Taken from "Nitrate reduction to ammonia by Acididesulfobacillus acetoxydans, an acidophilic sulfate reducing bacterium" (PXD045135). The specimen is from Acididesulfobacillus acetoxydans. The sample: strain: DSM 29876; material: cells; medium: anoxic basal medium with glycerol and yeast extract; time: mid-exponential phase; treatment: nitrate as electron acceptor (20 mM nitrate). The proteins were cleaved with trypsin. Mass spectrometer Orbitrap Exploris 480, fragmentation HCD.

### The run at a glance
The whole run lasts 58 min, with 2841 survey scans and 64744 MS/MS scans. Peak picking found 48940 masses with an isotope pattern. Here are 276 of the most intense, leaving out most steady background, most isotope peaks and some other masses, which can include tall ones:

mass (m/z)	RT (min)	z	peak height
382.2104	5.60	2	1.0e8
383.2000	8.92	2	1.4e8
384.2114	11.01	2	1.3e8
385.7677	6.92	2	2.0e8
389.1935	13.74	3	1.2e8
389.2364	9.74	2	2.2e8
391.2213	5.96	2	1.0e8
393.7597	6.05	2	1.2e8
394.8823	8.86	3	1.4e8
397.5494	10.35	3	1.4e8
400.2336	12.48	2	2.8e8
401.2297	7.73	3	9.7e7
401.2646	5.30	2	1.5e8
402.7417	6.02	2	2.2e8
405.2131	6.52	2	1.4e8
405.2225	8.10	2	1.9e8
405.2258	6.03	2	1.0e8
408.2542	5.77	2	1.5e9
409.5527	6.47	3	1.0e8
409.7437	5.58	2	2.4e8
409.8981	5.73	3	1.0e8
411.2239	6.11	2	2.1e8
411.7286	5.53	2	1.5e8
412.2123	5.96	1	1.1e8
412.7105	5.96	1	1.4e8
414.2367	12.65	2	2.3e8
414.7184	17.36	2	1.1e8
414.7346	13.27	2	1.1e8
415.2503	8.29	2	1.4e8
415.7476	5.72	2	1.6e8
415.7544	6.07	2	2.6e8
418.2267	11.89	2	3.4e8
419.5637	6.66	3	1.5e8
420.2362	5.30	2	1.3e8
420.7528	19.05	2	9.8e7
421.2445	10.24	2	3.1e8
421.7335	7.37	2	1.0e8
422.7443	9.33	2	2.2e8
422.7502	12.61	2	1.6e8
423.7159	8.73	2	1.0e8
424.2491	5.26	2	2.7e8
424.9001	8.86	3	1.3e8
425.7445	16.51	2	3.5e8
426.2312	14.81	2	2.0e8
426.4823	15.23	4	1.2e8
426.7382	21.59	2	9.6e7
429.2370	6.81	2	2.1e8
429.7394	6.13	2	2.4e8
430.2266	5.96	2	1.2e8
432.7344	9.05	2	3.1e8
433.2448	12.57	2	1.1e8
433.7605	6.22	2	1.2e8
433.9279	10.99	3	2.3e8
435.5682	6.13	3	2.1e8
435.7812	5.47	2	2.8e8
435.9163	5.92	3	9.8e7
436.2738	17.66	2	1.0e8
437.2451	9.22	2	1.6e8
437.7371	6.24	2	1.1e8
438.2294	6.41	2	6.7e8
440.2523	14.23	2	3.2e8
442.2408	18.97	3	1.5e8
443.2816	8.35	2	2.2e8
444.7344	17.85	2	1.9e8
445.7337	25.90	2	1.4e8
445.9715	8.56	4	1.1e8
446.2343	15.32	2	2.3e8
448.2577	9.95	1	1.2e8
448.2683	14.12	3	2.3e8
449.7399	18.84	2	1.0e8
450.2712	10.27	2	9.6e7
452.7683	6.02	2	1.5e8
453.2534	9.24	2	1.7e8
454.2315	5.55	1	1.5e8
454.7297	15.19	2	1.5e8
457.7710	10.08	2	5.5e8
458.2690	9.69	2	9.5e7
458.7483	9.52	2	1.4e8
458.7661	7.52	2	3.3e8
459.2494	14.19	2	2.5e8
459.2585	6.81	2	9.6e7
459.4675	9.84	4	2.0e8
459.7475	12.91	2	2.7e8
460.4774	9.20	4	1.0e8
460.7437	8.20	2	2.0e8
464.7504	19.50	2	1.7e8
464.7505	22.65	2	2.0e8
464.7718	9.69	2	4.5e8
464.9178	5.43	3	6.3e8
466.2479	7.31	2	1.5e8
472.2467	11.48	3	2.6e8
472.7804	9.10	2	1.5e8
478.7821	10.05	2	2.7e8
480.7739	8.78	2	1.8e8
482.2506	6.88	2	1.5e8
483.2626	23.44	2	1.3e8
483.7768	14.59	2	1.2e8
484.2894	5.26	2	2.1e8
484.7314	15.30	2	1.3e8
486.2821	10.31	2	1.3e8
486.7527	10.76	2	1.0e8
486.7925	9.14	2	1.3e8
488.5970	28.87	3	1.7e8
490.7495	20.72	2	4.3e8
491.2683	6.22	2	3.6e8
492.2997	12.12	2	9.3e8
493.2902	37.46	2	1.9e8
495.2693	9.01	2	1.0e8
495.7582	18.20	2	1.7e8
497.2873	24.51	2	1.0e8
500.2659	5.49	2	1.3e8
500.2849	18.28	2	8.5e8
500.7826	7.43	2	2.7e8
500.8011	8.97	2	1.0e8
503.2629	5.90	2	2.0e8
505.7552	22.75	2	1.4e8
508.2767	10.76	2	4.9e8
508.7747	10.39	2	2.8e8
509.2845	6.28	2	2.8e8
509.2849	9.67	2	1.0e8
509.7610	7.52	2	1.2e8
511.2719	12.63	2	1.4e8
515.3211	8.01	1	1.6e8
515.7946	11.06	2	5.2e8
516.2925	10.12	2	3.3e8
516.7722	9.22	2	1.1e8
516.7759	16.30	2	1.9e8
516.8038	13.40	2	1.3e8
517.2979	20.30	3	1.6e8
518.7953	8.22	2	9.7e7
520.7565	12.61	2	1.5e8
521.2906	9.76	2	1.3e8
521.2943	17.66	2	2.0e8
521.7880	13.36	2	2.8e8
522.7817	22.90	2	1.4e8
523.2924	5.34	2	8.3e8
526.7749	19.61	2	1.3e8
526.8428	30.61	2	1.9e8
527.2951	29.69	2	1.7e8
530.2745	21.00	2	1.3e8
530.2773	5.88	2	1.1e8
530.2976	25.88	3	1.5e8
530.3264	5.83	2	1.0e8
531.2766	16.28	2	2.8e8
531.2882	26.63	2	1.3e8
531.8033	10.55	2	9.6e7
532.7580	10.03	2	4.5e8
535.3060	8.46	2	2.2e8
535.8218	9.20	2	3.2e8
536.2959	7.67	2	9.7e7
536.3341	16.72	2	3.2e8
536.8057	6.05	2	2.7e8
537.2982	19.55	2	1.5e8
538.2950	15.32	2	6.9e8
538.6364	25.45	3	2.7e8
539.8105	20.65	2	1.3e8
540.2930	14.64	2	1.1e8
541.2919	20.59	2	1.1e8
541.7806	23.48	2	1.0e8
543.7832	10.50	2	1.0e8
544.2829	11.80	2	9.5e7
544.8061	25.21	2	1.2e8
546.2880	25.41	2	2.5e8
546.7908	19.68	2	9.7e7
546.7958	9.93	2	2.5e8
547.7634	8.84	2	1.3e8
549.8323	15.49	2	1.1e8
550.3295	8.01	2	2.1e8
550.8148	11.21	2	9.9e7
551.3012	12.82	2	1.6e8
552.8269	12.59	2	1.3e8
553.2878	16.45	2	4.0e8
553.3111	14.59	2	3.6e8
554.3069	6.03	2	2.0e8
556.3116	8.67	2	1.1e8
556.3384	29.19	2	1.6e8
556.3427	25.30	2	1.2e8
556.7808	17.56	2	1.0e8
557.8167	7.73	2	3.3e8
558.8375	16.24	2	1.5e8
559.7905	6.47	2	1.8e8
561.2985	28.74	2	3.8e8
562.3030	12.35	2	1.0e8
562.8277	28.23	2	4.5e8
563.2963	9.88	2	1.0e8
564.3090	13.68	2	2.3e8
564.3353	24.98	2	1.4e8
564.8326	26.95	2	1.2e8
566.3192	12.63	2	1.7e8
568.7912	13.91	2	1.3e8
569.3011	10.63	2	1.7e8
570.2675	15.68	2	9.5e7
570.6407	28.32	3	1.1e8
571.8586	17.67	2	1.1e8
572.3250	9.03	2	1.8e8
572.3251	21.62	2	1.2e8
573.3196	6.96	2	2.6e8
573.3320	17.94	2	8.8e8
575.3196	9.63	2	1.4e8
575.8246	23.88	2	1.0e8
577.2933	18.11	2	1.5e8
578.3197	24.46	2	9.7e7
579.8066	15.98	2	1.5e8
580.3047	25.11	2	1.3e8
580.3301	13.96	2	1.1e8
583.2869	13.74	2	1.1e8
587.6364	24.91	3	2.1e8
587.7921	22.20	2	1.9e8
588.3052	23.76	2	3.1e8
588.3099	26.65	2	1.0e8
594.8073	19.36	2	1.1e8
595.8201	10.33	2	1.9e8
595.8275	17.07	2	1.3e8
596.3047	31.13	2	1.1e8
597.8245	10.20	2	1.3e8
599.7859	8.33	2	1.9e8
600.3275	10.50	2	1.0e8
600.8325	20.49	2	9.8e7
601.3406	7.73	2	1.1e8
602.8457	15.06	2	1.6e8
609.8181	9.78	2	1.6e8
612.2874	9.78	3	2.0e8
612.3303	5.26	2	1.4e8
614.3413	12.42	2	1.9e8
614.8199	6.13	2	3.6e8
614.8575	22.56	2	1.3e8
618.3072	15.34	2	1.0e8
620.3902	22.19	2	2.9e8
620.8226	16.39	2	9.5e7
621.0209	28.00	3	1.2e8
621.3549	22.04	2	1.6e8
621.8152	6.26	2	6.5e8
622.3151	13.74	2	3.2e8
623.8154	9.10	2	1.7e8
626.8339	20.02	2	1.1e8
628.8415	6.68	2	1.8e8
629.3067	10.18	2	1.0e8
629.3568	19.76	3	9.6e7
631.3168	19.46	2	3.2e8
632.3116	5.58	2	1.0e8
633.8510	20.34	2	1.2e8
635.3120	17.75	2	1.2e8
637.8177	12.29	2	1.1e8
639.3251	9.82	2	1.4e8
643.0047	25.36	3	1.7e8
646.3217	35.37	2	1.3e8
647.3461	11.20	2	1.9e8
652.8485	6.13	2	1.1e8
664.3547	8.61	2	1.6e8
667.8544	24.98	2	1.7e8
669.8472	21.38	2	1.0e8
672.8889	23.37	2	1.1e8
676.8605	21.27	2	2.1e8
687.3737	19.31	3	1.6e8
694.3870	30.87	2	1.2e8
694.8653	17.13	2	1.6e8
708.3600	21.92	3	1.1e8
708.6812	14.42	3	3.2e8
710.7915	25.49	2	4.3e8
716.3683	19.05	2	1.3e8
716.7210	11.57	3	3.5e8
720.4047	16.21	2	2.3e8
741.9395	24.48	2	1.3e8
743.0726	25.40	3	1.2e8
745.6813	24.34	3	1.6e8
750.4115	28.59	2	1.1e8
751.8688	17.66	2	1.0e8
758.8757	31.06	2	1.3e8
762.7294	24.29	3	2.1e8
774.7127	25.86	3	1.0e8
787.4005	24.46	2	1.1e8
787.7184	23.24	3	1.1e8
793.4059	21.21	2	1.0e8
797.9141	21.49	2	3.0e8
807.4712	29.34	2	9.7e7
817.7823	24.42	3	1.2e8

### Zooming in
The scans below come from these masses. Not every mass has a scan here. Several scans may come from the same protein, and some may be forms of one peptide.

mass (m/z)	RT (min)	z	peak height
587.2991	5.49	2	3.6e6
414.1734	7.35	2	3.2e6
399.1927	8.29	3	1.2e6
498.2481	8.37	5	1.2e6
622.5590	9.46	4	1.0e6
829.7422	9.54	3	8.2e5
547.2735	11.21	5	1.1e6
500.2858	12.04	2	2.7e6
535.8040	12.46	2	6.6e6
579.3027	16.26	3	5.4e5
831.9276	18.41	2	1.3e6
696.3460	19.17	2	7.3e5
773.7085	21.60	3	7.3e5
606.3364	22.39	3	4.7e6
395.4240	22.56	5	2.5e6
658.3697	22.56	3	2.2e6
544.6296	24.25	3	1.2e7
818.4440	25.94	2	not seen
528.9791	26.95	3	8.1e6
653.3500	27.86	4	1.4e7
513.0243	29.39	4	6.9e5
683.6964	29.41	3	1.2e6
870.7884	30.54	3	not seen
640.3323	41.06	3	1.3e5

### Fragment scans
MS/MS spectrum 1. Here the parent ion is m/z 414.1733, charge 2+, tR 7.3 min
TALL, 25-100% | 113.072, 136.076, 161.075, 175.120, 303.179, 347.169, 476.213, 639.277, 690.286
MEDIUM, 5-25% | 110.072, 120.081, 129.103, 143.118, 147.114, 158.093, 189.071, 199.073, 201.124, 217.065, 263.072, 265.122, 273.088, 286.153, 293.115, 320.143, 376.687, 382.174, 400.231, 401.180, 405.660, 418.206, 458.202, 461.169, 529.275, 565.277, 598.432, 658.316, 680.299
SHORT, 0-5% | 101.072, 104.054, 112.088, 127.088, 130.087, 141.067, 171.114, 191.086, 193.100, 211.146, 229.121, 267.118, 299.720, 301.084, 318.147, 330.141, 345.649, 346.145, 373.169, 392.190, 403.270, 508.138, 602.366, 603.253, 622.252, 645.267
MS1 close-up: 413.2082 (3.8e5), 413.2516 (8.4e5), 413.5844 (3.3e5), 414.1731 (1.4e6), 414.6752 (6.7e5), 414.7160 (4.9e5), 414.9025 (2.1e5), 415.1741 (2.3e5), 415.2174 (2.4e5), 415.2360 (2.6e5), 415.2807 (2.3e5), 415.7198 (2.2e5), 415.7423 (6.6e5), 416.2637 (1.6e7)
Possible identities:
1. GMYEGDR, probability 0.90
Protein: UvrABC system protein B (uvrB, A0A8S0XAC8)
Marked peaks: 104.054 is imm M, 112.088 is imm R-NH3, 136.076 is imm Y, 158.093 is y1-NH3, 161.075 is a2, 175.120 is y1, 189.071 is b2, 265.122 is int YE-CO, 293.115 is int YE, 320.143 is y5^2, 330.141 is y3-NH3, 347.169 is y3, 405.660 is precursor-NH3^2, 458.202 is y4-H2O, 476.213 is y4, 622.252 is y5-NH3, 639.277 is y5

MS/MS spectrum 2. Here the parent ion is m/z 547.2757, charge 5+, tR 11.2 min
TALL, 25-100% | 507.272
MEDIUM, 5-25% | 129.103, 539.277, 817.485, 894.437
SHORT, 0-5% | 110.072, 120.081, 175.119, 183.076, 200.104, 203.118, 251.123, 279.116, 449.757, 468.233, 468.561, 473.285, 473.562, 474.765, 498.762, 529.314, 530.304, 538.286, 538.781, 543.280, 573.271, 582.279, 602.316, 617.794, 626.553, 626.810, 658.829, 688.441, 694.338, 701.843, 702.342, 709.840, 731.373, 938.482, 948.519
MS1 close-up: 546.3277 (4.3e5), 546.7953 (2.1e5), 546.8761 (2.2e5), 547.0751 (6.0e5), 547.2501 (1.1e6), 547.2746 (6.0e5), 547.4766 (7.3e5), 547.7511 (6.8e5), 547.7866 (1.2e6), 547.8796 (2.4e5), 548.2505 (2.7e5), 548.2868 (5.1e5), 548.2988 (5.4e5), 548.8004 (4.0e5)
Possible identities:
1. TKVLKDHEPEH[Oxidation]PAAEEEHEHVVR, probability 0.15
2. TKVLKDH[Oxidation]EPEHPAAEEEHEHVVR, probability 0.15
3. something else, probability 0.70
The doubt is over which residue is modified.
Protein: Ribosome hibernation promoting factor (hpf, A0A8S0XUT2), if the peptide is right
Marked peaks, taking the likeliest candidate: 110.072 is imm H, 175.119 is y1, 468.233 is y12^3, 573.271 is y9-H2O^2, 582.279 is y9^2, 617.794 is y10^2, 701.843 is y12^2, 702.342 is y12^2+i

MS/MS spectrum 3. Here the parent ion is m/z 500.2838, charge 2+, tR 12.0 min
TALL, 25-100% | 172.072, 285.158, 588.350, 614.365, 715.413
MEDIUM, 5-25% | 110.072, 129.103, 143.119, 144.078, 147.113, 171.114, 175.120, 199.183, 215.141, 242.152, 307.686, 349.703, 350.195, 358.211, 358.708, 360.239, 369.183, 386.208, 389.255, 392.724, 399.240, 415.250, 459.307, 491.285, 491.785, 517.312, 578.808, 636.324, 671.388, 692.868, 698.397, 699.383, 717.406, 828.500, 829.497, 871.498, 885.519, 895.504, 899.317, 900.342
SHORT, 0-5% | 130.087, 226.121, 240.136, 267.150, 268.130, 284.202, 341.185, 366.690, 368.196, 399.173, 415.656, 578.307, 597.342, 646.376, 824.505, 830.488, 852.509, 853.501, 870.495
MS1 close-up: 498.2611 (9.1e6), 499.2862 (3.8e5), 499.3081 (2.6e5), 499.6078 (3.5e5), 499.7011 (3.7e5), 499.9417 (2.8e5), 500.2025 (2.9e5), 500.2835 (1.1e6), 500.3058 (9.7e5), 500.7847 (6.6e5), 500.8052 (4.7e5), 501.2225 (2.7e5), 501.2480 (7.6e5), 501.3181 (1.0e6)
Possible identities:
1. NGITPQTIR, probability 0.99
Protein: UvrABC system protein B (uvrB, A0A8S0XAC8)
Marked peaks: 144.078 is a2, 172.072 is b2, 175.120 is y1, 215.141 is int IT, 226.121 is int PQ, 267.150 is b3-H2O, 268.130 is b3-NH3, 285.158 is b3, 307.686 is y5^2, 358.211 is y6^2, 368.196 is b4-H2O, 369.183 is b4-NH3, 386.208 is b4, 389.255 is y3, 491.285 is precursor-H2O^2, 517.312 is y4, 597.342 is y5-NH3, 614.365 is y5, 715.413 is y6, 828.500 is y7, 885.519 is y8
Probably mixed in: GLIQEVGRK, charge 2, m/z 500.30; its peaks: 147.113 is y1, 171.114 is b2, 360.239 is y3, 459.307 is y4, 588.350 is y5, 829.497 is y7

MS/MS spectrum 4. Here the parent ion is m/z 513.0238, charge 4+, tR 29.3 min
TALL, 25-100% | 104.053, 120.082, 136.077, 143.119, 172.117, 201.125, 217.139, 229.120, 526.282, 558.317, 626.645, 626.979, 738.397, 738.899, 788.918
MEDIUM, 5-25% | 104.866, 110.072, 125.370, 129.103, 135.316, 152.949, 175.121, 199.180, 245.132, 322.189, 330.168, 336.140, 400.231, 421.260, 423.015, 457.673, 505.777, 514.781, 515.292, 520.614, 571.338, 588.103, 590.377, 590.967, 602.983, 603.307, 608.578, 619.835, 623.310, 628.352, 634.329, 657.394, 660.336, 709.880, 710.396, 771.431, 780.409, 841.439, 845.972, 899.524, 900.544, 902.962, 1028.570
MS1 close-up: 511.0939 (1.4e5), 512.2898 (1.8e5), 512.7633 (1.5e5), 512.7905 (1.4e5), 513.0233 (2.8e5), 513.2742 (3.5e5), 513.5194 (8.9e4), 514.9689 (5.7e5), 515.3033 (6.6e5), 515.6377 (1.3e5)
Possible identities:
1. MLDLTGYNLEKNVHVFR, probability 0.99
Protein: Cyclic pyranopterin phosphate synthase (DEACI_0403, A0A8S0XAG3)
Marked peaks: 104.053 is imm M, 110.072 is imm H, 120.082 is imm F, 136.077 is imm Y, 175.121 is y1, 201.125 is int LD-CO, 217.139 is a2, 229.120 is int LD, 245.132 is b2, 322.189 is y2, 330.168 is int DLT, 421.260 is y3, 505.777 is y8-H2O^2, 514.781 is y8^2, 526.282 is y13^3, 558.317 is y4, 571.338 is y9^2, 619.835 is y10-NH3^2, 628.352 is y10^2, 657.394 is y5, 709.880 is y11^2, 738.397 is y12^2, 738.899 is y12^2+i, 771.431 is y6, 780.409 is y13-NH3^2, 788.918 is y13^2, 899.524 is y7, 902.962 is y15^2, 1028.570 is y8

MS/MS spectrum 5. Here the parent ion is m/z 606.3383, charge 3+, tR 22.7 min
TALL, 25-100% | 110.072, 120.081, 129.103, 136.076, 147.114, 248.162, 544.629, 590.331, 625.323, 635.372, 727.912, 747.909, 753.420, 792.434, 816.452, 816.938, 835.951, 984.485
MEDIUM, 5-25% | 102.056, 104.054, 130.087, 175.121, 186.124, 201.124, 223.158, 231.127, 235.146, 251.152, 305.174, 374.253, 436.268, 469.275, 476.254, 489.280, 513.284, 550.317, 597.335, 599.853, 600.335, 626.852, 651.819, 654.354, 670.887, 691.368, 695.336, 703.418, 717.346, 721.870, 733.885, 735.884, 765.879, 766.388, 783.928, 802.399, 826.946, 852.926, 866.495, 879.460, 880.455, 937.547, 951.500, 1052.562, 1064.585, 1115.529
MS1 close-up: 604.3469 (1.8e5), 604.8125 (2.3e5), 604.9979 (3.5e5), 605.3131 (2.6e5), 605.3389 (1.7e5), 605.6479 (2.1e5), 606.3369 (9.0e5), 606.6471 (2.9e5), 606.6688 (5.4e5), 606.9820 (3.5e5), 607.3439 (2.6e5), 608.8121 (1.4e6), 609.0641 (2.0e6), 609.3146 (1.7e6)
Possible identities:
1. GKHIEVTDALKDYVTK, probability 0.99
Protein: Ribosome hibernation promoting factor (hpf, A0A8S0XUT2)
Marked peaks: 102.056 is imm E, 110.072 is imm H, 129.103 is y1-H2O, 130.087 is y1-NH3, 136.076 is imm Y, 147.114 is y1, 186.124 is b2, 248.162 is y2, 305.174 is b3-H2O, 436.268 is b4, 469.275 is y8^2, 476.254 is b9^2, 544.629 is y14^3, 600.335 is precursor-H2O^3, 625.323 is y5, 626.852 is y11^2, 654.354 is b12^2, 691.368 is y12^2, 735.884 is b13^2, 747.909 is y13^2, 753.420 is y6, 816.452 is y14^2, 826.946 is b15-H2O^2, 835.951 is b15^2, 866.495 is y7, 880.455 is b8, 937.547 is y8, 951.500 is b9, 1052.562 is y9, 1064.585 is b10
Probably mixed in: VYIHVADADMLTDARK, charge 3, m/z 606.65; its peaks: 374.253 is y3, 489.280 is y4, 513.284 is b4, 590.331 is y5, 703.418 is y6, 984.485 is b9, 1115.529 is b10

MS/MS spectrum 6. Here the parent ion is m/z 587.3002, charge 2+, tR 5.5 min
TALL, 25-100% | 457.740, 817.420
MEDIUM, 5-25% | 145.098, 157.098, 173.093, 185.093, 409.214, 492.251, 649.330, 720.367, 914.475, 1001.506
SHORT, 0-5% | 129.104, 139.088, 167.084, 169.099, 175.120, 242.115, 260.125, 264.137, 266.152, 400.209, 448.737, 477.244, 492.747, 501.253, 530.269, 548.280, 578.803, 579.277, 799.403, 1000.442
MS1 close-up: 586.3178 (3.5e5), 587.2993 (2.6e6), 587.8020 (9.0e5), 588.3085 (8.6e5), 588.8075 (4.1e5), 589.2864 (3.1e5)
Possible identities:
1. TASPPATAGSGTR, probability 0.99
Protein: UvrABC system protein B (uvrB, A0A8S0XAC8)
Marked peaks: 145.098 is a2, 157.098 is int SP-CO, 167.084 is int SP-H2O, 169.099 is int PA, 173.093 is b2, 175.120 is y1, 185.093 is int SP, 242.115 is b3-H2O, 260.125 is b3, 266.152 is int PPA, 400.209 is y9-H2O^2, 409.214 is y9^2, 448.737 is y10-H2O^2, 457.740 is y10^2, 477.244 is y5, 492.251 is y11-H2O^2, 492.747 is y11-NH3^2, 501.253 is y11^2, 530.269 is y6-H2O, 548.280 is y6, 649.330 is y7, 720.367 is y8, 799.403 is y9-H2O, 817.420 is y9, 914.475 is y10, 1001.506 is y11

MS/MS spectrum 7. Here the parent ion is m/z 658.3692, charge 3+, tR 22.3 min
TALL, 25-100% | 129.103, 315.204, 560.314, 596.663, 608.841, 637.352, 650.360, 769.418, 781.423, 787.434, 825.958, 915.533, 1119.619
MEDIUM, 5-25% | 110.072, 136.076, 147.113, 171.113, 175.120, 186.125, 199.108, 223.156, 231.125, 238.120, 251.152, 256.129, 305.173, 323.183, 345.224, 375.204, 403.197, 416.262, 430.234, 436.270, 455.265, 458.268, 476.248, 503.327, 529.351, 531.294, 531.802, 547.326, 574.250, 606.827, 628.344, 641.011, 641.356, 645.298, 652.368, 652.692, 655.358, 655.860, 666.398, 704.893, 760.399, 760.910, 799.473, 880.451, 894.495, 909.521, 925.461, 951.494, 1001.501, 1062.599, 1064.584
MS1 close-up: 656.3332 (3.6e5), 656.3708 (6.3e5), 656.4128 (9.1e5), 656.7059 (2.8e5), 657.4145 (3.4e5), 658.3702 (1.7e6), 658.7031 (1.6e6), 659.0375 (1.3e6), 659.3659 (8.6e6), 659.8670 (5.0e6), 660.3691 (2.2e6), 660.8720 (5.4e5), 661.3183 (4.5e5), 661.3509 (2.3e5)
Relative to scan 5, this peptide measures about 156.09 Da heavier. The peaks in common include that scan's b2, b4, b8, b9, b9^2 and b10. Moved by the same mass, divided by the ion's charge: that scan's y5 to 781.423 (y6 here), y6 to 909.521 (y7 here), y8^2 to 547.326 (y9^2 here), y11^2 to 704.893 (y12^2 here), y12^2 to 769.418 (y13^2 here).
Possible identities:
1. GKHIEVTDALKDYVTKR, probability 0.99
Protein: Ribosome hibernation promoting factor (hpf, A0A8S0XUT2)
Marked peaks: 110.072 is imm H, 136.076 is imm Y, 175.120 is y1, 186.125 is b2, 305.173 is b3-H2O, 323.183 is b3, 436.270 is b4, 455.265 is y7^2, 476.248 is b9^2, 503.327 is y4, 547.326 is y9^2, 596.663 is y15^3, 652.368 is precursor-H2O^3, 652.692 is precursor-NH3^3, 655.358 is y11^2, 655.860 is y11^2+i, 666.398 is y5, 704.893 is y12^2, 760.399 is y13-H2O^2, 760.910 is y13-NH3^2, 769.418 is y13^2, 781.423 is y6, 825.958 is y14^2, 880.451 is b8, 894.495 is y15^2, 909.521 is y7, 951.494 is b9, 1064.584 is b10
Probably mixed in: TPGFKEELAGLR, charge 2, m/z 659.37; its peaks: 199.108 is b2, 256.129 is b3, 345.224 is y3, 403.197 is b4, 416.262 is y4, 529.351 is y5, 531.294 is b5, 787.434 is y7, 915.533 is y8, 1062.599 is y9, 1119.619 is y10

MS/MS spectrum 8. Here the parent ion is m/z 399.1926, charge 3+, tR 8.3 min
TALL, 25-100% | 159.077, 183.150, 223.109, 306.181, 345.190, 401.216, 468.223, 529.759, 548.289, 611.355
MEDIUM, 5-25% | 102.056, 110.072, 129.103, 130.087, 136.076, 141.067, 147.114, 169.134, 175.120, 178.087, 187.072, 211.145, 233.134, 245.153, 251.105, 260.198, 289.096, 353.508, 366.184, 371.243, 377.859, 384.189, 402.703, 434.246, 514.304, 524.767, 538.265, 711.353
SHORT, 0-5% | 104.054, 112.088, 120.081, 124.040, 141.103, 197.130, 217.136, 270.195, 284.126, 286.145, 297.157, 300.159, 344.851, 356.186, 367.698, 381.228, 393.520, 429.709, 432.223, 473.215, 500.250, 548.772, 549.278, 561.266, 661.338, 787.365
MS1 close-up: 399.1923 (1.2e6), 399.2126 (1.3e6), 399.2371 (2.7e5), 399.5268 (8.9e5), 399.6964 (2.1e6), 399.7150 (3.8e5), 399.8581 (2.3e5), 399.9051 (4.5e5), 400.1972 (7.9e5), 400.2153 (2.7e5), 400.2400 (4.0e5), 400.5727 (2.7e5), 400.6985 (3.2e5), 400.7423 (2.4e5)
Possible identities:
1. M[Oxidation]LMDAETGRR, probability 0.90
Protein: Cyclic pyranopterin phosphate synthase (DEACI_0403, A0A8S0XAG3)
Marked peaks: 102.056 is imm E, 104.054 is imm M, 112.088 is imm R-NH3, 175.120 is y1, 197.130 is b2-CH4SO, 233.134 is a2, 245.153 is y4^2, 345.190 is y6^2, 377.859 is precursor-CH4SO^3, 393.520 is precursor-NH3^3, 402.703 is y7^2, 468.223 is y8^2, 524.767 is y9^2, 787.365 is y7-NH3
Probably mixed in: GEPLPER, charge 2, m/z 399.21; its peaks: 187.072 is b2, 284.126 is b3, 401.216 is y3, 514.304 is y4, 611.355 is y5

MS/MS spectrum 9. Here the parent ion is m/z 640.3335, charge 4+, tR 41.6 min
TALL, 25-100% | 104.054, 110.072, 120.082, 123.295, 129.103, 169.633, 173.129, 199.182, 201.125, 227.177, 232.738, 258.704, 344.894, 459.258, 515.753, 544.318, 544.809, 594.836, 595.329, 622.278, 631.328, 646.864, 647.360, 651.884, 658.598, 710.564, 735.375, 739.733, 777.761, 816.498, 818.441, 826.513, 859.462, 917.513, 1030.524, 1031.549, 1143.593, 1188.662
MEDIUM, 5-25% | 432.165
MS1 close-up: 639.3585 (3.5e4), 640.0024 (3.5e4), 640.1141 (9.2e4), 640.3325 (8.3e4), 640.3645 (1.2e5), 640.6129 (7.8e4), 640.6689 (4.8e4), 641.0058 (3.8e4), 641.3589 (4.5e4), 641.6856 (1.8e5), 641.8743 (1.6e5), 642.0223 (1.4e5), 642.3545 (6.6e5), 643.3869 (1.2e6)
Possible identities: none found

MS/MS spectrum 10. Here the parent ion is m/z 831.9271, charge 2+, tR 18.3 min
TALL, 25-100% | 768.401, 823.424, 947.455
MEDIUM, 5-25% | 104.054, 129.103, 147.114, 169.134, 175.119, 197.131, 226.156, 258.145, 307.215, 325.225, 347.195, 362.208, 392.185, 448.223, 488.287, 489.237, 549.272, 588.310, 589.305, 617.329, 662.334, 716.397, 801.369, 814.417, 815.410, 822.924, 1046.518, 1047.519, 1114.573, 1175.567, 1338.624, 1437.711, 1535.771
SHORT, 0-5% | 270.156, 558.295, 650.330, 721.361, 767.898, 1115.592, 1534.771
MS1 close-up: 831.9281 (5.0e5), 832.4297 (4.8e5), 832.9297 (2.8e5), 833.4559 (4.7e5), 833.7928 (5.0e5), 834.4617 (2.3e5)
Possible identities:
1. KPVYEVPEATMAAEK, probability 0.99
Protein: UvrABC system protein B (uvrB, A0A8S0XAC8)
Marked peaks: 104.054 is imm M, 129.103 is y1-H2O, 147.114 is y1, 169.134 is int PV-CO, 197.131 is int PV, 226.156 is b2, 258.145 is y2-H2O, 307.215 is b3-H2O, 325.225 is b3, 347.195 is y3, 392.185 is int VYE, 488.287 is b4, 489.237 is int PVYE, 549.272 is y5, 617.329 is b5, 650.330 is y6, 716.397 is b6, 721.361 is y7, 822.924 is precursor-H2O^2, 823.424 is precursor-NH3^2, 947.455 is y9, 1046.518 is y10, 1047.519 is y10+i, 1114.573 is b10, 1175.567 is y11, 1338.624 is y12, 1437.711 is y13, 1534.771 is y14, 1535.771 is y14+i

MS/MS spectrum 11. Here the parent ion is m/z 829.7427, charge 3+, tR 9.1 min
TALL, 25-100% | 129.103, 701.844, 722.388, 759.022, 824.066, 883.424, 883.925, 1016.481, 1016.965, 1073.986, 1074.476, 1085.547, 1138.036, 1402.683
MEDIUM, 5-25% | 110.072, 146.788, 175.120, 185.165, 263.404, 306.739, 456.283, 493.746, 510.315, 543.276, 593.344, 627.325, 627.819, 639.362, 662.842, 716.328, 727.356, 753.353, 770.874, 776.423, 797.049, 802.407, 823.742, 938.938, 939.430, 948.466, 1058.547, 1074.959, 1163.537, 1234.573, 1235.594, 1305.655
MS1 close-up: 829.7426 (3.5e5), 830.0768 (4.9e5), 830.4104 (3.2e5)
Possible identities:
1. VLKDHEPEHPAAEEEHEHVVR, probability 0.99
Protein: Ribosome hibernation promoting factor (hpf, A0A8S0XUT2)
Marked peaks: 110.072 is imm H, 175.120 is y1, 185.165 is a2, 456.283 is b4, 510.315 is y4, 543.276 is b9^2, 593.344 is b5, 627.325 is b11^2, 639.362 is y5, 662.842 is b12^2, 701.844 is y12^2, 716.328 is y18^3, 722.388 is b6, 727.356 is b13^2, 759.022 is y19^3, 776.423 is y6, 802.407 is b7-NH3, 823.742 is precursor-H2O^3, 824.066 is precursor-NH3^3, 883.424 is y15^2, 883.925 is y15^2+i, 938.938 is y16-H2O^2, 939.430 is y16-NH3^2, 1016.481 is y17^2, 1073.986 is y18^2, 1085.547 is b9, 1138.036 is y19^2, 1163.537 is y9, 1234.573 is y10, 1402.683 is y12

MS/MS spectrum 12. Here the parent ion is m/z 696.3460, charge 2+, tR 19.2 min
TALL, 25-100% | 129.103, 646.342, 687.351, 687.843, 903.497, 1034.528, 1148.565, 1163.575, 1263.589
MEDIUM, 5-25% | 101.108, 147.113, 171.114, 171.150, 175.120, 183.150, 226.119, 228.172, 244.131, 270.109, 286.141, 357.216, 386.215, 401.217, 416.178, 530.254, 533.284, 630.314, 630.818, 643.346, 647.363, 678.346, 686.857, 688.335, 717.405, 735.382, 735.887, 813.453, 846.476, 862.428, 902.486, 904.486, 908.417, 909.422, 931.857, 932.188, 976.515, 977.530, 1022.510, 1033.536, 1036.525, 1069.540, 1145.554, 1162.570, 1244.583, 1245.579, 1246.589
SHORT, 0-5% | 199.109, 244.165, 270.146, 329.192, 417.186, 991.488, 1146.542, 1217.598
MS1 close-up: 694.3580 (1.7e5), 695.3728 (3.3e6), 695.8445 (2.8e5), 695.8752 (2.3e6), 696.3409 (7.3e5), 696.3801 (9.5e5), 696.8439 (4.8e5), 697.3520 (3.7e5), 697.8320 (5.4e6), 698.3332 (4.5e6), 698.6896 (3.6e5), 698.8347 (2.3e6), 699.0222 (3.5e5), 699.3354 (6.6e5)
Possible identities:
1. KN[Deamidated]GDYGLLEPER, probability 0.99
Protein: Ribosome hibernation promoting factor (hpf, A0A8S0XUT2)
Marked peaks: 101.108 is a1, 175.120 is y1, 226.119 is b2-H2O, 244.131 is b2, 401.217 is y3, 416.178 is b4, 530.254 is y4, 643.346 is y5, 687.351 is precursor-H2O^2, 687.843 is precursor-NH3^2, 813.453 is y7, 862.428 is b8, 976.515 is y8, 991.488 is b9, 1148.565 is y10, 1245.579 is y11-H2O, 1246.589 is y11-H2O+i, 1263.589 is y11

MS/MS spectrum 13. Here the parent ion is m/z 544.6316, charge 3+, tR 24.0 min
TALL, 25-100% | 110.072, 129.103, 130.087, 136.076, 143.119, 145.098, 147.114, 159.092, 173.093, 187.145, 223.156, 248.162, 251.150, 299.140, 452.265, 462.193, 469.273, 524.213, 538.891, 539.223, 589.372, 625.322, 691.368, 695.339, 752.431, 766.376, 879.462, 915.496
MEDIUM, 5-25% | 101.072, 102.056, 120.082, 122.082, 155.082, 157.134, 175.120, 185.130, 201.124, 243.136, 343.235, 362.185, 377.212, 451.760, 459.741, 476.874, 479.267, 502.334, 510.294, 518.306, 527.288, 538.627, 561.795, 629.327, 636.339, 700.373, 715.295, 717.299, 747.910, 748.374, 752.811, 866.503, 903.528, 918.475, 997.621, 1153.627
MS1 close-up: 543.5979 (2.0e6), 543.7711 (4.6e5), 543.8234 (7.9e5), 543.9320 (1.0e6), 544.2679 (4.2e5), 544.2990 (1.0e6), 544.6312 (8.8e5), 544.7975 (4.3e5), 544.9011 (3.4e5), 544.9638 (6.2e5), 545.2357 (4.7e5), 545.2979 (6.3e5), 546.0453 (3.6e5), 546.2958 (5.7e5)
Relative to scan 5, the neutral mass is about 185.12 Da lighter. The peaks in common include scan 5's y1, y2, y5, y7, y8^2, y12^2 and y13^2. Moved by the same mass, divided by the ion's charge: that scan's b4 to 251.150 (b2 here), b8 to 695.339 (b6 here), b9 to 766.376 (b7 here), b10 to 879.462 (b8 here), b12^2 to 561.795 (b10^2 here).
Possible identities:
1. HIEVTDALKDYVTK, probability 0.99
Protein: Ribosome hibernation promoting factor (hpf, A0A8S0XUT2)
Marked peaks: 102.056 is imm E, 110.072 is imm H, 129.103 is y1-H2O, 130.087 is y1-NH3, 136.076 is imm Y, 147.114 is y1, 223.156 is a2, 248.162 is y2, 251.150 is b2, 362.185 is b3-H2O, 377.212 is y6^2, 469.273 is y8^2, 479.267 is b4, 510.294 is y4, 538.627 is precursor-H2O^3, 561.795 is b10^2, 625.322 is y5, 691.368 is y12^2, 695.339 is b6, 747.910 is y13^2, 766.376 is b7, 866.503 is y7, 879.462 is b8

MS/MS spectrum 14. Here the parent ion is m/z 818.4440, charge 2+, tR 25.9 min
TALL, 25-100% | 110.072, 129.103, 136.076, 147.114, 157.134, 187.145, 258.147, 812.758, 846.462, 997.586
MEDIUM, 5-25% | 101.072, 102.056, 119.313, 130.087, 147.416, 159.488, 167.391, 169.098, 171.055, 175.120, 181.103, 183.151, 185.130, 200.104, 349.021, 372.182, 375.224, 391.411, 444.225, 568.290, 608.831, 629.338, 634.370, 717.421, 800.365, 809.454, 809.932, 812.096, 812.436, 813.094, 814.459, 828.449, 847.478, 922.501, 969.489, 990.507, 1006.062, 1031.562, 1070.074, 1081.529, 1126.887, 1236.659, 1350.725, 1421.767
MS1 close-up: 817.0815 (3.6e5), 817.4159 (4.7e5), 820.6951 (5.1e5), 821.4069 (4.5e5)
Possible identities: unknown

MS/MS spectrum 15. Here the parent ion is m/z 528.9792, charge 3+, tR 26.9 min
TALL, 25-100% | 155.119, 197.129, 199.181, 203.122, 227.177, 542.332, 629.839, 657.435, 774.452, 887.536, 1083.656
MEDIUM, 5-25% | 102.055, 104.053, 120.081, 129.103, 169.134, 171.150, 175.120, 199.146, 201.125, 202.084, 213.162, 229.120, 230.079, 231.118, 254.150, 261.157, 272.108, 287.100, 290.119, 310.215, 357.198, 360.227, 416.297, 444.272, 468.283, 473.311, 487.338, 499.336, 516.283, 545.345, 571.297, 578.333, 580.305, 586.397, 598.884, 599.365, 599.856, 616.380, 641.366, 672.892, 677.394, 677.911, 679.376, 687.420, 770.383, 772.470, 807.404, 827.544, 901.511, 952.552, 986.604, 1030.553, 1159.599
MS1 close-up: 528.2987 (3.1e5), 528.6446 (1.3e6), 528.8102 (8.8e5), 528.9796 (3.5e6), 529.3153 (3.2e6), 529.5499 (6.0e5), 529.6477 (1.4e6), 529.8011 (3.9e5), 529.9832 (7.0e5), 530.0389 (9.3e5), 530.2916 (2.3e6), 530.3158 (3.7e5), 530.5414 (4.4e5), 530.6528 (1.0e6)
Possible identities:
1. VMGTLPVLSAAEIKR, probability 0.99
Protein: Cyclic pyranopterin phosphate synthase (DEACI_0403, A0A8S0XAG3)
Marked peaks: 102.055 is imm E, 104.053 is imm M, 169.134 is int PV-CO, 175.120 is y1, 197.129 is int PV, 201.125 is int LS, 203.122 is a2, 213.162 is int VL, 231.118 is b2, 272.108 is int MGT-H2O, 290.119 is int MGT, 310.215 is int LPV, 416.297 is y3, 444.272 is y8^2, 468.283 is int PVLSA, 542.332 is y10^2, 545.345 is y4, 616.380 is y5, 677.911 is y13^2, 687.420 is y6, 774.452 is y7, 887.536 is y8, 986.604 is y9, 1083.656 is y10
Probably mixed in: NDGIAILVGGK, charge 2, m/z 528.81; its peaks: 230.079 is b2, 261.157 is y3, 287.100 is b3, 360.227 is y4, 473.311 is y5, 586.397 is y6, 657.435 is y7, 827.544 is y9

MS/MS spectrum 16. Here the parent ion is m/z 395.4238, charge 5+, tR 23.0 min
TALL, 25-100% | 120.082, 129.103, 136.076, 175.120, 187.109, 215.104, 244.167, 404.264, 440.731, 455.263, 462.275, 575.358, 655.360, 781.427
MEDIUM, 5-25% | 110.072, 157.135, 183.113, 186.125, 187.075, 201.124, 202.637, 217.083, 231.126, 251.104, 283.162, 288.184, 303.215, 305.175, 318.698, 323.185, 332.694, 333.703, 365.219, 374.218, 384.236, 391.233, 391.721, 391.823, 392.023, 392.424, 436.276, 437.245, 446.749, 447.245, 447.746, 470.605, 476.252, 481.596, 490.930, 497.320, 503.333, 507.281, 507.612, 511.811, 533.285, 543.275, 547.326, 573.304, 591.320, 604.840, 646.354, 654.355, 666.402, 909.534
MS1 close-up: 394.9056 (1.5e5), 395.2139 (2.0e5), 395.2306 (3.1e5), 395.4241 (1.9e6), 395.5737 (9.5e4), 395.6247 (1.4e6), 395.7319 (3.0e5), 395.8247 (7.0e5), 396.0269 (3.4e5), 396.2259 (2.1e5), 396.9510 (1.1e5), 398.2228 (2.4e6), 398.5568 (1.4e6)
The same neutral mass as scan 7, at another charge. Recurring here: scan 7's b9^2, y1, y4, y5, y6, y7^2, y9^2 and y11^2.
Possible identities:
1. GKHIEVTDALKDYVTKR, probability 0.99
Protein: Ribosome hibernation promoting factor (hpf, A0A8S0XUT2)
Marked peaks: 110.072 is imm H, 136.076 is imm Y, 175.120 is y1, 183.113 is int VT-H2O, 186.125 is b2, 201.124 is int VT, 202.637 is y3^2, 217.083 is int TD, 283.162 is b5^2, 303.215 is y2, 305.175 is b3-H2O, 323.185 is b3, 332.694 is b6^2, 333.703 is y5^2, 365.219 is y9^3, 374.218 is b7-H2O^2, 391.823 is precursor-H2O^5, 392.023 is precursor-NH3^5, 404.264 is y3, 437.245 is y11^3, 440.731 is b8^2, 446.749 is y7-NH3^2, 455.263 is y7^2, 476.252 is b9^2, 490.930 is b13^3, 503.333 is y4, 511.811 is y8^2, 547.326 is y9^2, 604.840 is y10^2, 646.354 is y11-H2O^2, 654.355 is b12^2, 655.360 is y11^2, 666.402 is y5, 781.427 is y6

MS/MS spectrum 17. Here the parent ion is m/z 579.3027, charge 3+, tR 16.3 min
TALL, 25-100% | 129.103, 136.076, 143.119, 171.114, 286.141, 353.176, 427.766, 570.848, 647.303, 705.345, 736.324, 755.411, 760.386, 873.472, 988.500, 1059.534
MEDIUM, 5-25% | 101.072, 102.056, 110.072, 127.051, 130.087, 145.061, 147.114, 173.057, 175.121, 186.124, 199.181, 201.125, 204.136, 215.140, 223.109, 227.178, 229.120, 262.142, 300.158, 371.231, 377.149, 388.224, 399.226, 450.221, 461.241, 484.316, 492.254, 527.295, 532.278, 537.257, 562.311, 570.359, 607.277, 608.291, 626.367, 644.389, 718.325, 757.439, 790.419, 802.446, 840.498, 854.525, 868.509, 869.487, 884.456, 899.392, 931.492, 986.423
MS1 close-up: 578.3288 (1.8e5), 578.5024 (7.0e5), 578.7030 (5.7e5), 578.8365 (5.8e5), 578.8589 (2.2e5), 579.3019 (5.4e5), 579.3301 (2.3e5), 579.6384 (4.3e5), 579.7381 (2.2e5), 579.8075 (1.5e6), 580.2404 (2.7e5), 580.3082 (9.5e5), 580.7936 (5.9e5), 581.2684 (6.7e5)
Possible identities:
1. VRGDVVEIYPASSSEK, probability 0.99
Protein: UvrABC system protein B (uvrB, A0A8S0XAC8)
Marked peaks: 102.056 is imm E, 129.103 is y1-H2O, 130.087 is y1-NH3, 136.076 is imm Y, 147.114 is y1, 353.176 is y7^2, 450.221 is y4, 527.295 is b5, 537.257 is y5, 608.291 is y6, 626.367 is b6, 705.345 is y7, 755.411 is b7
Probably mixed in: VADLIDANAEK, charge 2, m/z 579.81; its peaks: 171.114 is b2, 286.141 is b3, 399.226 is b4, 461.241 is y4, 532.278 is y5, 647.303 is y6, 760.386 is y7, 873.472 is y8, 988.500 is y9, 1059.534 is y10

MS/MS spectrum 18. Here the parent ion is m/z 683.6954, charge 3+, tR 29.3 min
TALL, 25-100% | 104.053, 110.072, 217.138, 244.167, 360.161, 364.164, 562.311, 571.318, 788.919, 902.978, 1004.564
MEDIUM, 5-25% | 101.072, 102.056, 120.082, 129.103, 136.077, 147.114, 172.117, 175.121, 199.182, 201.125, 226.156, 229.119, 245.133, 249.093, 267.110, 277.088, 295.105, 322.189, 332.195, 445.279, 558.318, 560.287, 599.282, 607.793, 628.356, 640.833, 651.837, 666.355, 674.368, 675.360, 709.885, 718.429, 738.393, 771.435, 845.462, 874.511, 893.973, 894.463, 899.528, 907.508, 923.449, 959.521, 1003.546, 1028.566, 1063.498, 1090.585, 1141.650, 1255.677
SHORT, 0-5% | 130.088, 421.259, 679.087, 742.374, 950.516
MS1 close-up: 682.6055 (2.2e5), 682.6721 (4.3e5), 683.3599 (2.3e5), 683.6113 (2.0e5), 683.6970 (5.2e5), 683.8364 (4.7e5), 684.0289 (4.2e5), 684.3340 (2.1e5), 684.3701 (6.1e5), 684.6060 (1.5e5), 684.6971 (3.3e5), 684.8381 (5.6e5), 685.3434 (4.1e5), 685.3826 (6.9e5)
The same neutral mass as scan 4, at another charge and at about the same time. The peaks in common include scan 4's y6, y7, y8, y10^2, y11^2, y12^2, y13^2 and y15^2.
Possible identities:
1. MLDLTGYNLEKNVHVFR, probability 0.99
Protein: Cyclic pyranopterin phosphate synthase (DEACI_0403, A0A8S0XAG3)
Marked peaks: 102.056 is imm E, 104.053 is imm M, 110.072 is imm H, 120.082 is imm F, 136.077 is imm Y, 175.121 is y1, 201.125 is int LD-CO, 217.138 is a2, 229.119 is int LD, 245.133 is b2, 322.189 is y2, 360.161 is b3, 421.259 is y3, 558.318 is y4, 628.356 is y10^2, 709.885 is y11^2, 738.393 is y12^2, 771.435 is y6, 788.919 is y13^2, 845.462 is y14^2, 893.973 is y15-H2O^2, 894.463 is y15-NH3^2, 899.528 is y7, 902.978 is y15^2, 950.516 is y16-H2O^2, 959.521 is y16^2, 1028.566 is y8, 1141.650 is y9

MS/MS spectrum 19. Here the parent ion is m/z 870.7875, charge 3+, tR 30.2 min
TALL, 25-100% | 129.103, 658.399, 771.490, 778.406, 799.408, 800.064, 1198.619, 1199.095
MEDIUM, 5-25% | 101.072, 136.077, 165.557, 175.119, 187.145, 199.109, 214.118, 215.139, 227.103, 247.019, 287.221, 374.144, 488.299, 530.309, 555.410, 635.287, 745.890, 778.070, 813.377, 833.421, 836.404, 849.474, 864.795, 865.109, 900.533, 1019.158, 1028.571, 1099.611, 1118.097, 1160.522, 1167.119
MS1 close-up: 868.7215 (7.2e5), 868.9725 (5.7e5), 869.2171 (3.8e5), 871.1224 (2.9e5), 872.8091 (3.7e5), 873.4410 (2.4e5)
Possible identities:
1. LTPEM[Oxidation]EQFKYEVAQEIGIANRK, probability 0.90
Protein: Small acid-soluble spore protein, alpha/beta-type, conserved site (DEACI_0850, A0A8S0X0S5)
Marked peaks: 101.072 is imm Q, 129.103 is y1-H2O, 136.077 is imm Y, 187.145 is a2, 215.139 is b2, 488.299 is y4, 658.399 is y6, 745.890 is y13^2, 771.490 is y7, 799.408 is y20^3, 865.109 is precursor-NH3^3, 900.533 is y8, 1028.571 is y9, 1099.611 is y10, 1198.619 is y20^2

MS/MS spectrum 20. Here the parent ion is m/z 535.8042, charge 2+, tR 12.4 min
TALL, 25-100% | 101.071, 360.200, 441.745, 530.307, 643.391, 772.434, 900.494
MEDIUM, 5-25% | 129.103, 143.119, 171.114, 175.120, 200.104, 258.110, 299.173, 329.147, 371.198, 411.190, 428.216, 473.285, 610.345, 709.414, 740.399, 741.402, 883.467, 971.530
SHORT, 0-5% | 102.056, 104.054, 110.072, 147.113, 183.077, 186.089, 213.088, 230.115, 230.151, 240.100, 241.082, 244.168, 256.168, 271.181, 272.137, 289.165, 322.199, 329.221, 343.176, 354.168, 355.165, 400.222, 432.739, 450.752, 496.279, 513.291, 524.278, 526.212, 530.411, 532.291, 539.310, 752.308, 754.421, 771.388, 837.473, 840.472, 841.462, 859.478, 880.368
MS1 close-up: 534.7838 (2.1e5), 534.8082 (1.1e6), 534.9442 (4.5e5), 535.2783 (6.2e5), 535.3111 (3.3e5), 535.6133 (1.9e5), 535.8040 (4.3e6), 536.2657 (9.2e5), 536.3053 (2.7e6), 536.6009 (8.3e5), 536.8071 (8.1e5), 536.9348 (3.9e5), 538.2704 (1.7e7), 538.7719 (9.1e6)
Possible identities:
1. VAQEIGIANR, probability 0.99
Protein: Small acid-soluble spore protein, alpha/beta-type, conserved site (DEACI_0850, A0A8S0X0S5)
Marked peaks: 101.071 is imm Q, 102.056 is imm E, 143.119 is a2, 171.114 is b2, 175.120 is y1, 186.089 is int AN, 200.104 is int AQ, 230.115 is int QE-CO, 240.100 is int QE-H2O, 258.110 is int QE, 272.137 is y2-NH3, 289.165 is y2, 299.173 is b3, 322.199 is y6^2, 329.147 is int AQE, 343.176 is y3-NH3, 360.200 is y3, 400.222 is a4, 411.190 is b4-NH3, 428.216 is b4, 441.745 is y8-H2O^2, 450.752 is y8^2, 473.285 is y4, 524.278 is b5-NH3, 530.307 is y5, 643.391 is y6, 754.421 is y7-H2O, 772.434 is y7, 883.467 is y8-NH3, 900.494 is y8, 971.530 is y9

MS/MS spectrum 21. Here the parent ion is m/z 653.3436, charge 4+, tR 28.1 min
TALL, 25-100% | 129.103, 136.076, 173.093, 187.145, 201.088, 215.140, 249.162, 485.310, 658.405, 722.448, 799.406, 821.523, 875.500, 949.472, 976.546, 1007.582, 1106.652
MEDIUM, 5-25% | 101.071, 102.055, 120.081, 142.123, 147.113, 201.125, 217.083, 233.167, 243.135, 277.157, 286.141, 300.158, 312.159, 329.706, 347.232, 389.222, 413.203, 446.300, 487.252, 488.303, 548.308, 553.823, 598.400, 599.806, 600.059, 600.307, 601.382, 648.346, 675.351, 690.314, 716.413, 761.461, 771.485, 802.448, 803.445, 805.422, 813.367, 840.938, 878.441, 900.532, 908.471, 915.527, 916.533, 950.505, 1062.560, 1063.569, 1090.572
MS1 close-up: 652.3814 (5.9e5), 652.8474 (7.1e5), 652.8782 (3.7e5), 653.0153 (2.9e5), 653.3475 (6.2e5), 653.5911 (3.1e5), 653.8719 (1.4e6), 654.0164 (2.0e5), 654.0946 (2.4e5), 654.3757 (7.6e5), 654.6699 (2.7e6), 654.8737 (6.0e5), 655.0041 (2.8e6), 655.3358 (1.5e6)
The same neutral mass as scan 19, at another charge, but 2 min earlier. The peaks in common include that scan's b2, y6, y7, y8 and y20^3.
Possible identities:
1. LTPEM[Oxidation]EQFKYEVAQEIGIANRK, probability 0.90
Protein: Small acid-soluble spore protein, alpha/beta-type, conserved site (DEACI_0850, A0A8S0X0S5)
Marked peaks: 101.071 is imm Q, 102.055 is imm E, 120.081 is imm F, 129.103 is y1-H2O, 136.076 is imm Y, 147.113 is y1, 187.145 is a2, 215.140 is b2, 329.706 is y6^2, 599.806 is y20^4, 600.059 is y20^4+i, 600.307 is y20^4+2i, 601.382 is y5, 658.405 is y6, 771.485 is y7, 799.406 is y20^3, 900.532 is y8
Probably mixed in: AEVGEVYLVVTK, charge 2, m/z 653.87; its peaks: 201.088 is b2, 300.158 is b3, 347.232 is y3, 446.300 is y4, 722.448 is y6, 821.523 is y7, 1007.582 is y9, 1106.652 is y10

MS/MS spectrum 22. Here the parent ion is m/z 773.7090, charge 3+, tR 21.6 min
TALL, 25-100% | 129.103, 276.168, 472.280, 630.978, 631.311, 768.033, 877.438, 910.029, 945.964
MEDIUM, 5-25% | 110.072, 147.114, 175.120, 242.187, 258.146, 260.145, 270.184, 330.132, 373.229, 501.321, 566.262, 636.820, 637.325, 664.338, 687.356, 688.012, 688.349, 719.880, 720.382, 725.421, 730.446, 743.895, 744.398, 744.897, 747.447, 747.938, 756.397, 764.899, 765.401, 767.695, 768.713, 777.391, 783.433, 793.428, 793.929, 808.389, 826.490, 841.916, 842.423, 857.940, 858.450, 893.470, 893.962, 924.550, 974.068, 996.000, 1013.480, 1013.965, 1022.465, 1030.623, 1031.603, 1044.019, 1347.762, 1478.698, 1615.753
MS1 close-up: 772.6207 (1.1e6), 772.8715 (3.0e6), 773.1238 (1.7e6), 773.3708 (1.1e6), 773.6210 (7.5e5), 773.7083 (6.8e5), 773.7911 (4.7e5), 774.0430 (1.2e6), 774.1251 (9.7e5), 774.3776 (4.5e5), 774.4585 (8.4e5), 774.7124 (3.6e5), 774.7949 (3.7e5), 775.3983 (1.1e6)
Possible identities:
1. EEAVHAEDLGQYYRVPADTR, probability 0.90
Protein: UDP-glucose 4-epimerase (DEACI_2085, A0A8S0VYL3)
Marked peaks: 110.072 is imm H, 175.120 is y1, 276.168 is y2, 330.132 is b3, 566.262 is b5, 719.880 is y12^2, 720.382 is y12^2+i, 768.033 is precursor-NH3^3, 777.391 is y13^2, 841.916 is y14^2, 842.423 is y14^2+i, 877.438 is y15^2, 945.964 is y16^2, 1013.480 is b18-H2O^2, 1013.965 is b18-NH3^2
Probably mixed in: MKIKPLDDRVLVKPVDPVEK, charge 3, m/z 773.79; its peaks: 147.114 is y1, 260.145 is b2, 373.229 is b3, 472.280 is y4, 501.321 is b4, 783.433 is y7, 826.490 is b7

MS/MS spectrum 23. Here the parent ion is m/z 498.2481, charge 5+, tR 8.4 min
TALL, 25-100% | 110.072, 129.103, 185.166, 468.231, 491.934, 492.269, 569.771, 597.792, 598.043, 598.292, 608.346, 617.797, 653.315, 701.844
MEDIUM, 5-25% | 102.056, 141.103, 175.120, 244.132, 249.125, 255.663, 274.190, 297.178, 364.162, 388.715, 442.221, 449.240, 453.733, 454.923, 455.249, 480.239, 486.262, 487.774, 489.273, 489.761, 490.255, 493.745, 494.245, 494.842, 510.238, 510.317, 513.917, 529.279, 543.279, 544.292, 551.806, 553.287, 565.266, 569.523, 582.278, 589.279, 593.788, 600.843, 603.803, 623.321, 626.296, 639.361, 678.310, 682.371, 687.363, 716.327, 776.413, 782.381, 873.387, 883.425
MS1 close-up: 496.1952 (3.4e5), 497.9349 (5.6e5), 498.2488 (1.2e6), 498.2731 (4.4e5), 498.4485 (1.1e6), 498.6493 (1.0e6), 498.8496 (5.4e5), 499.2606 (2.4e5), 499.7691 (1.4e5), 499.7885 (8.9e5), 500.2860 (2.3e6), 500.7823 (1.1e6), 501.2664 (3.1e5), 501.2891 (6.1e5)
The same neutral mass as scan 11, at another charge. Recurring here: that scan's b9^2, y1, y4, y5, y6, y12^2, y15^2 and y18^3.
Possible identities:
1. VLKDHEPEHPAAEEEHEHVVR, probability 0.99
Protein: Ribosome hibernation promoting factor (hpf, A0A8S0XUT2)
Marked peaks: 102.056 is imm E, 110.072 is imm H, 175.120 is y1, 185.166 is a2, 255.663 is y4^2, 274.190 is y2, 297.178 is b5^2, 364.162 is int HEP, 388.715 is y6^2, 468.231 is y12^3, 494.842 is precursor-NH3^5, 510.238 is int KDHE, 510.317 is y4, 513.917 is y13^3, 543.279 is b9^2, 582.278 is y9^2, 589.279 is y15^3, 617.797 is y10^2, 639.361 is y5, 653.315 is y11^2, 701.844 is y12^2, 716.327 is y18^3, 776.413 is y6, 883.425 is y15^2

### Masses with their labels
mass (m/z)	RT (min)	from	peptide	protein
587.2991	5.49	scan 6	TASPPATAGSGTR	uvrB
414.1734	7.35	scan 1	GMYEGDR	uvrB
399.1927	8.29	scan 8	M[Oxidation]LMDAETGRR	Cyclic pyranopterin phosphate synthase (A0A8S0XAG3)
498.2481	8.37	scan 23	VLKDHEPEHPAAEEEHEHVVR	hpf
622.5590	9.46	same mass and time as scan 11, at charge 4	VLKDHEPEHPAAEEEHEHVVR	hpf
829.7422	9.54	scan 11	VLKDHEPEHPAAEEEHEHVVR	hpf
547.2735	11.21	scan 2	TKVLKDHEPEH[Oxidation]PAAEEEHEHVVR (only a guess)	hpf, if the peptide is right
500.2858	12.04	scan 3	NGITPQTIR	uvrB
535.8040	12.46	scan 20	VAQEIGIANR	Small acid-soluble spore protein, alpha/beta-type, conserved site (A0A8S0X0S5)
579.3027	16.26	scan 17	VRGDVVEIYPASSSEK	uvrB
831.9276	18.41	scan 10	KPVYEVPEATMAAEK	uvrB
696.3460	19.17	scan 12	KN[Deamidated]GDYGLLEPER	hpf
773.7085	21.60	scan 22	EEAVHAEDLGQYYRVPADTR	UDP-glucose 4-epimerase (A0A8S0VYL3)
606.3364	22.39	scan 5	GKHIEVTDALKDYVTK	hpf
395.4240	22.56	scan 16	GKHIEVTDALKDYVTKR	hpf
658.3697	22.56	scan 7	GKHIEVTDALKDYVTKR	hpf
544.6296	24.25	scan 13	HIEVTDALKDYVTK	hpf
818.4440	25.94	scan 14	no label	-
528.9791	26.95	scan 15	VMGTLPVLSAAEIKR	Cyclic pyranopterin phosphate synthase (A0A8S0XAG3)
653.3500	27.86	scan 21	LTPEM[Oxidation]EQFKYEVAQEIGIANRK	Small acid-soluble spore protein, alpha/beta-type, conserved site (A0A8S0X0S5)
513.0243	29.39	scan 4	MLDLTGYNLEKNVHVFR	Cyclic pyranopterin phosphate synthase (A0A8S0XAG3)
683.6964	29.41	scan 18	MLDLTGYNLEKNVHVFR	Cyclic pyranopterin phosphate synthase (A0A8S0XAG3)
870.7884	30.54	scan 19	LTPEM[Oxidation]EQFKYEVAQEIGIANRK	Small acid-soluble spore protein, alpha/beta-type, conserved site (A0A8S0X0S5)
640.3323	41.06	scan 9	no label	-

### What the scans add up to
- Scans 1, 3, 6, 10 and 17: 5 peptides of UvrABC system protein B (uvrB, A0A8S0XAC8). These scans cover residues 193-208, 347-353, 579-602 and 682-694 of its 694 residues.
- Scans 4, 8, 15 and 18: 3 peptides of Cyclic pyranopterin phosphate synthase (DEACI_0403, A0A8S0XAG3). These scans cover residues 1-17, 45-59 and 135-144 of its 476 residues.
- Scans 5, 7, 11, 12, 13, 16 and 23: 5 peptides of Ribosome hibernation promoting factor (hpf, A0A8S0XUT2). These scans cover residues 7-23, 100-120 and 163-174 of its 174 residues. Scan 2 may belong here too.
- Scans 19, 20 and 21: 2 peptides of Small acid-soluble spore protein, alpha/beta-type, conserved site (DEACI_0850, A0A8S0X0S5). These scans cover residues 11-32 of its 42 residues.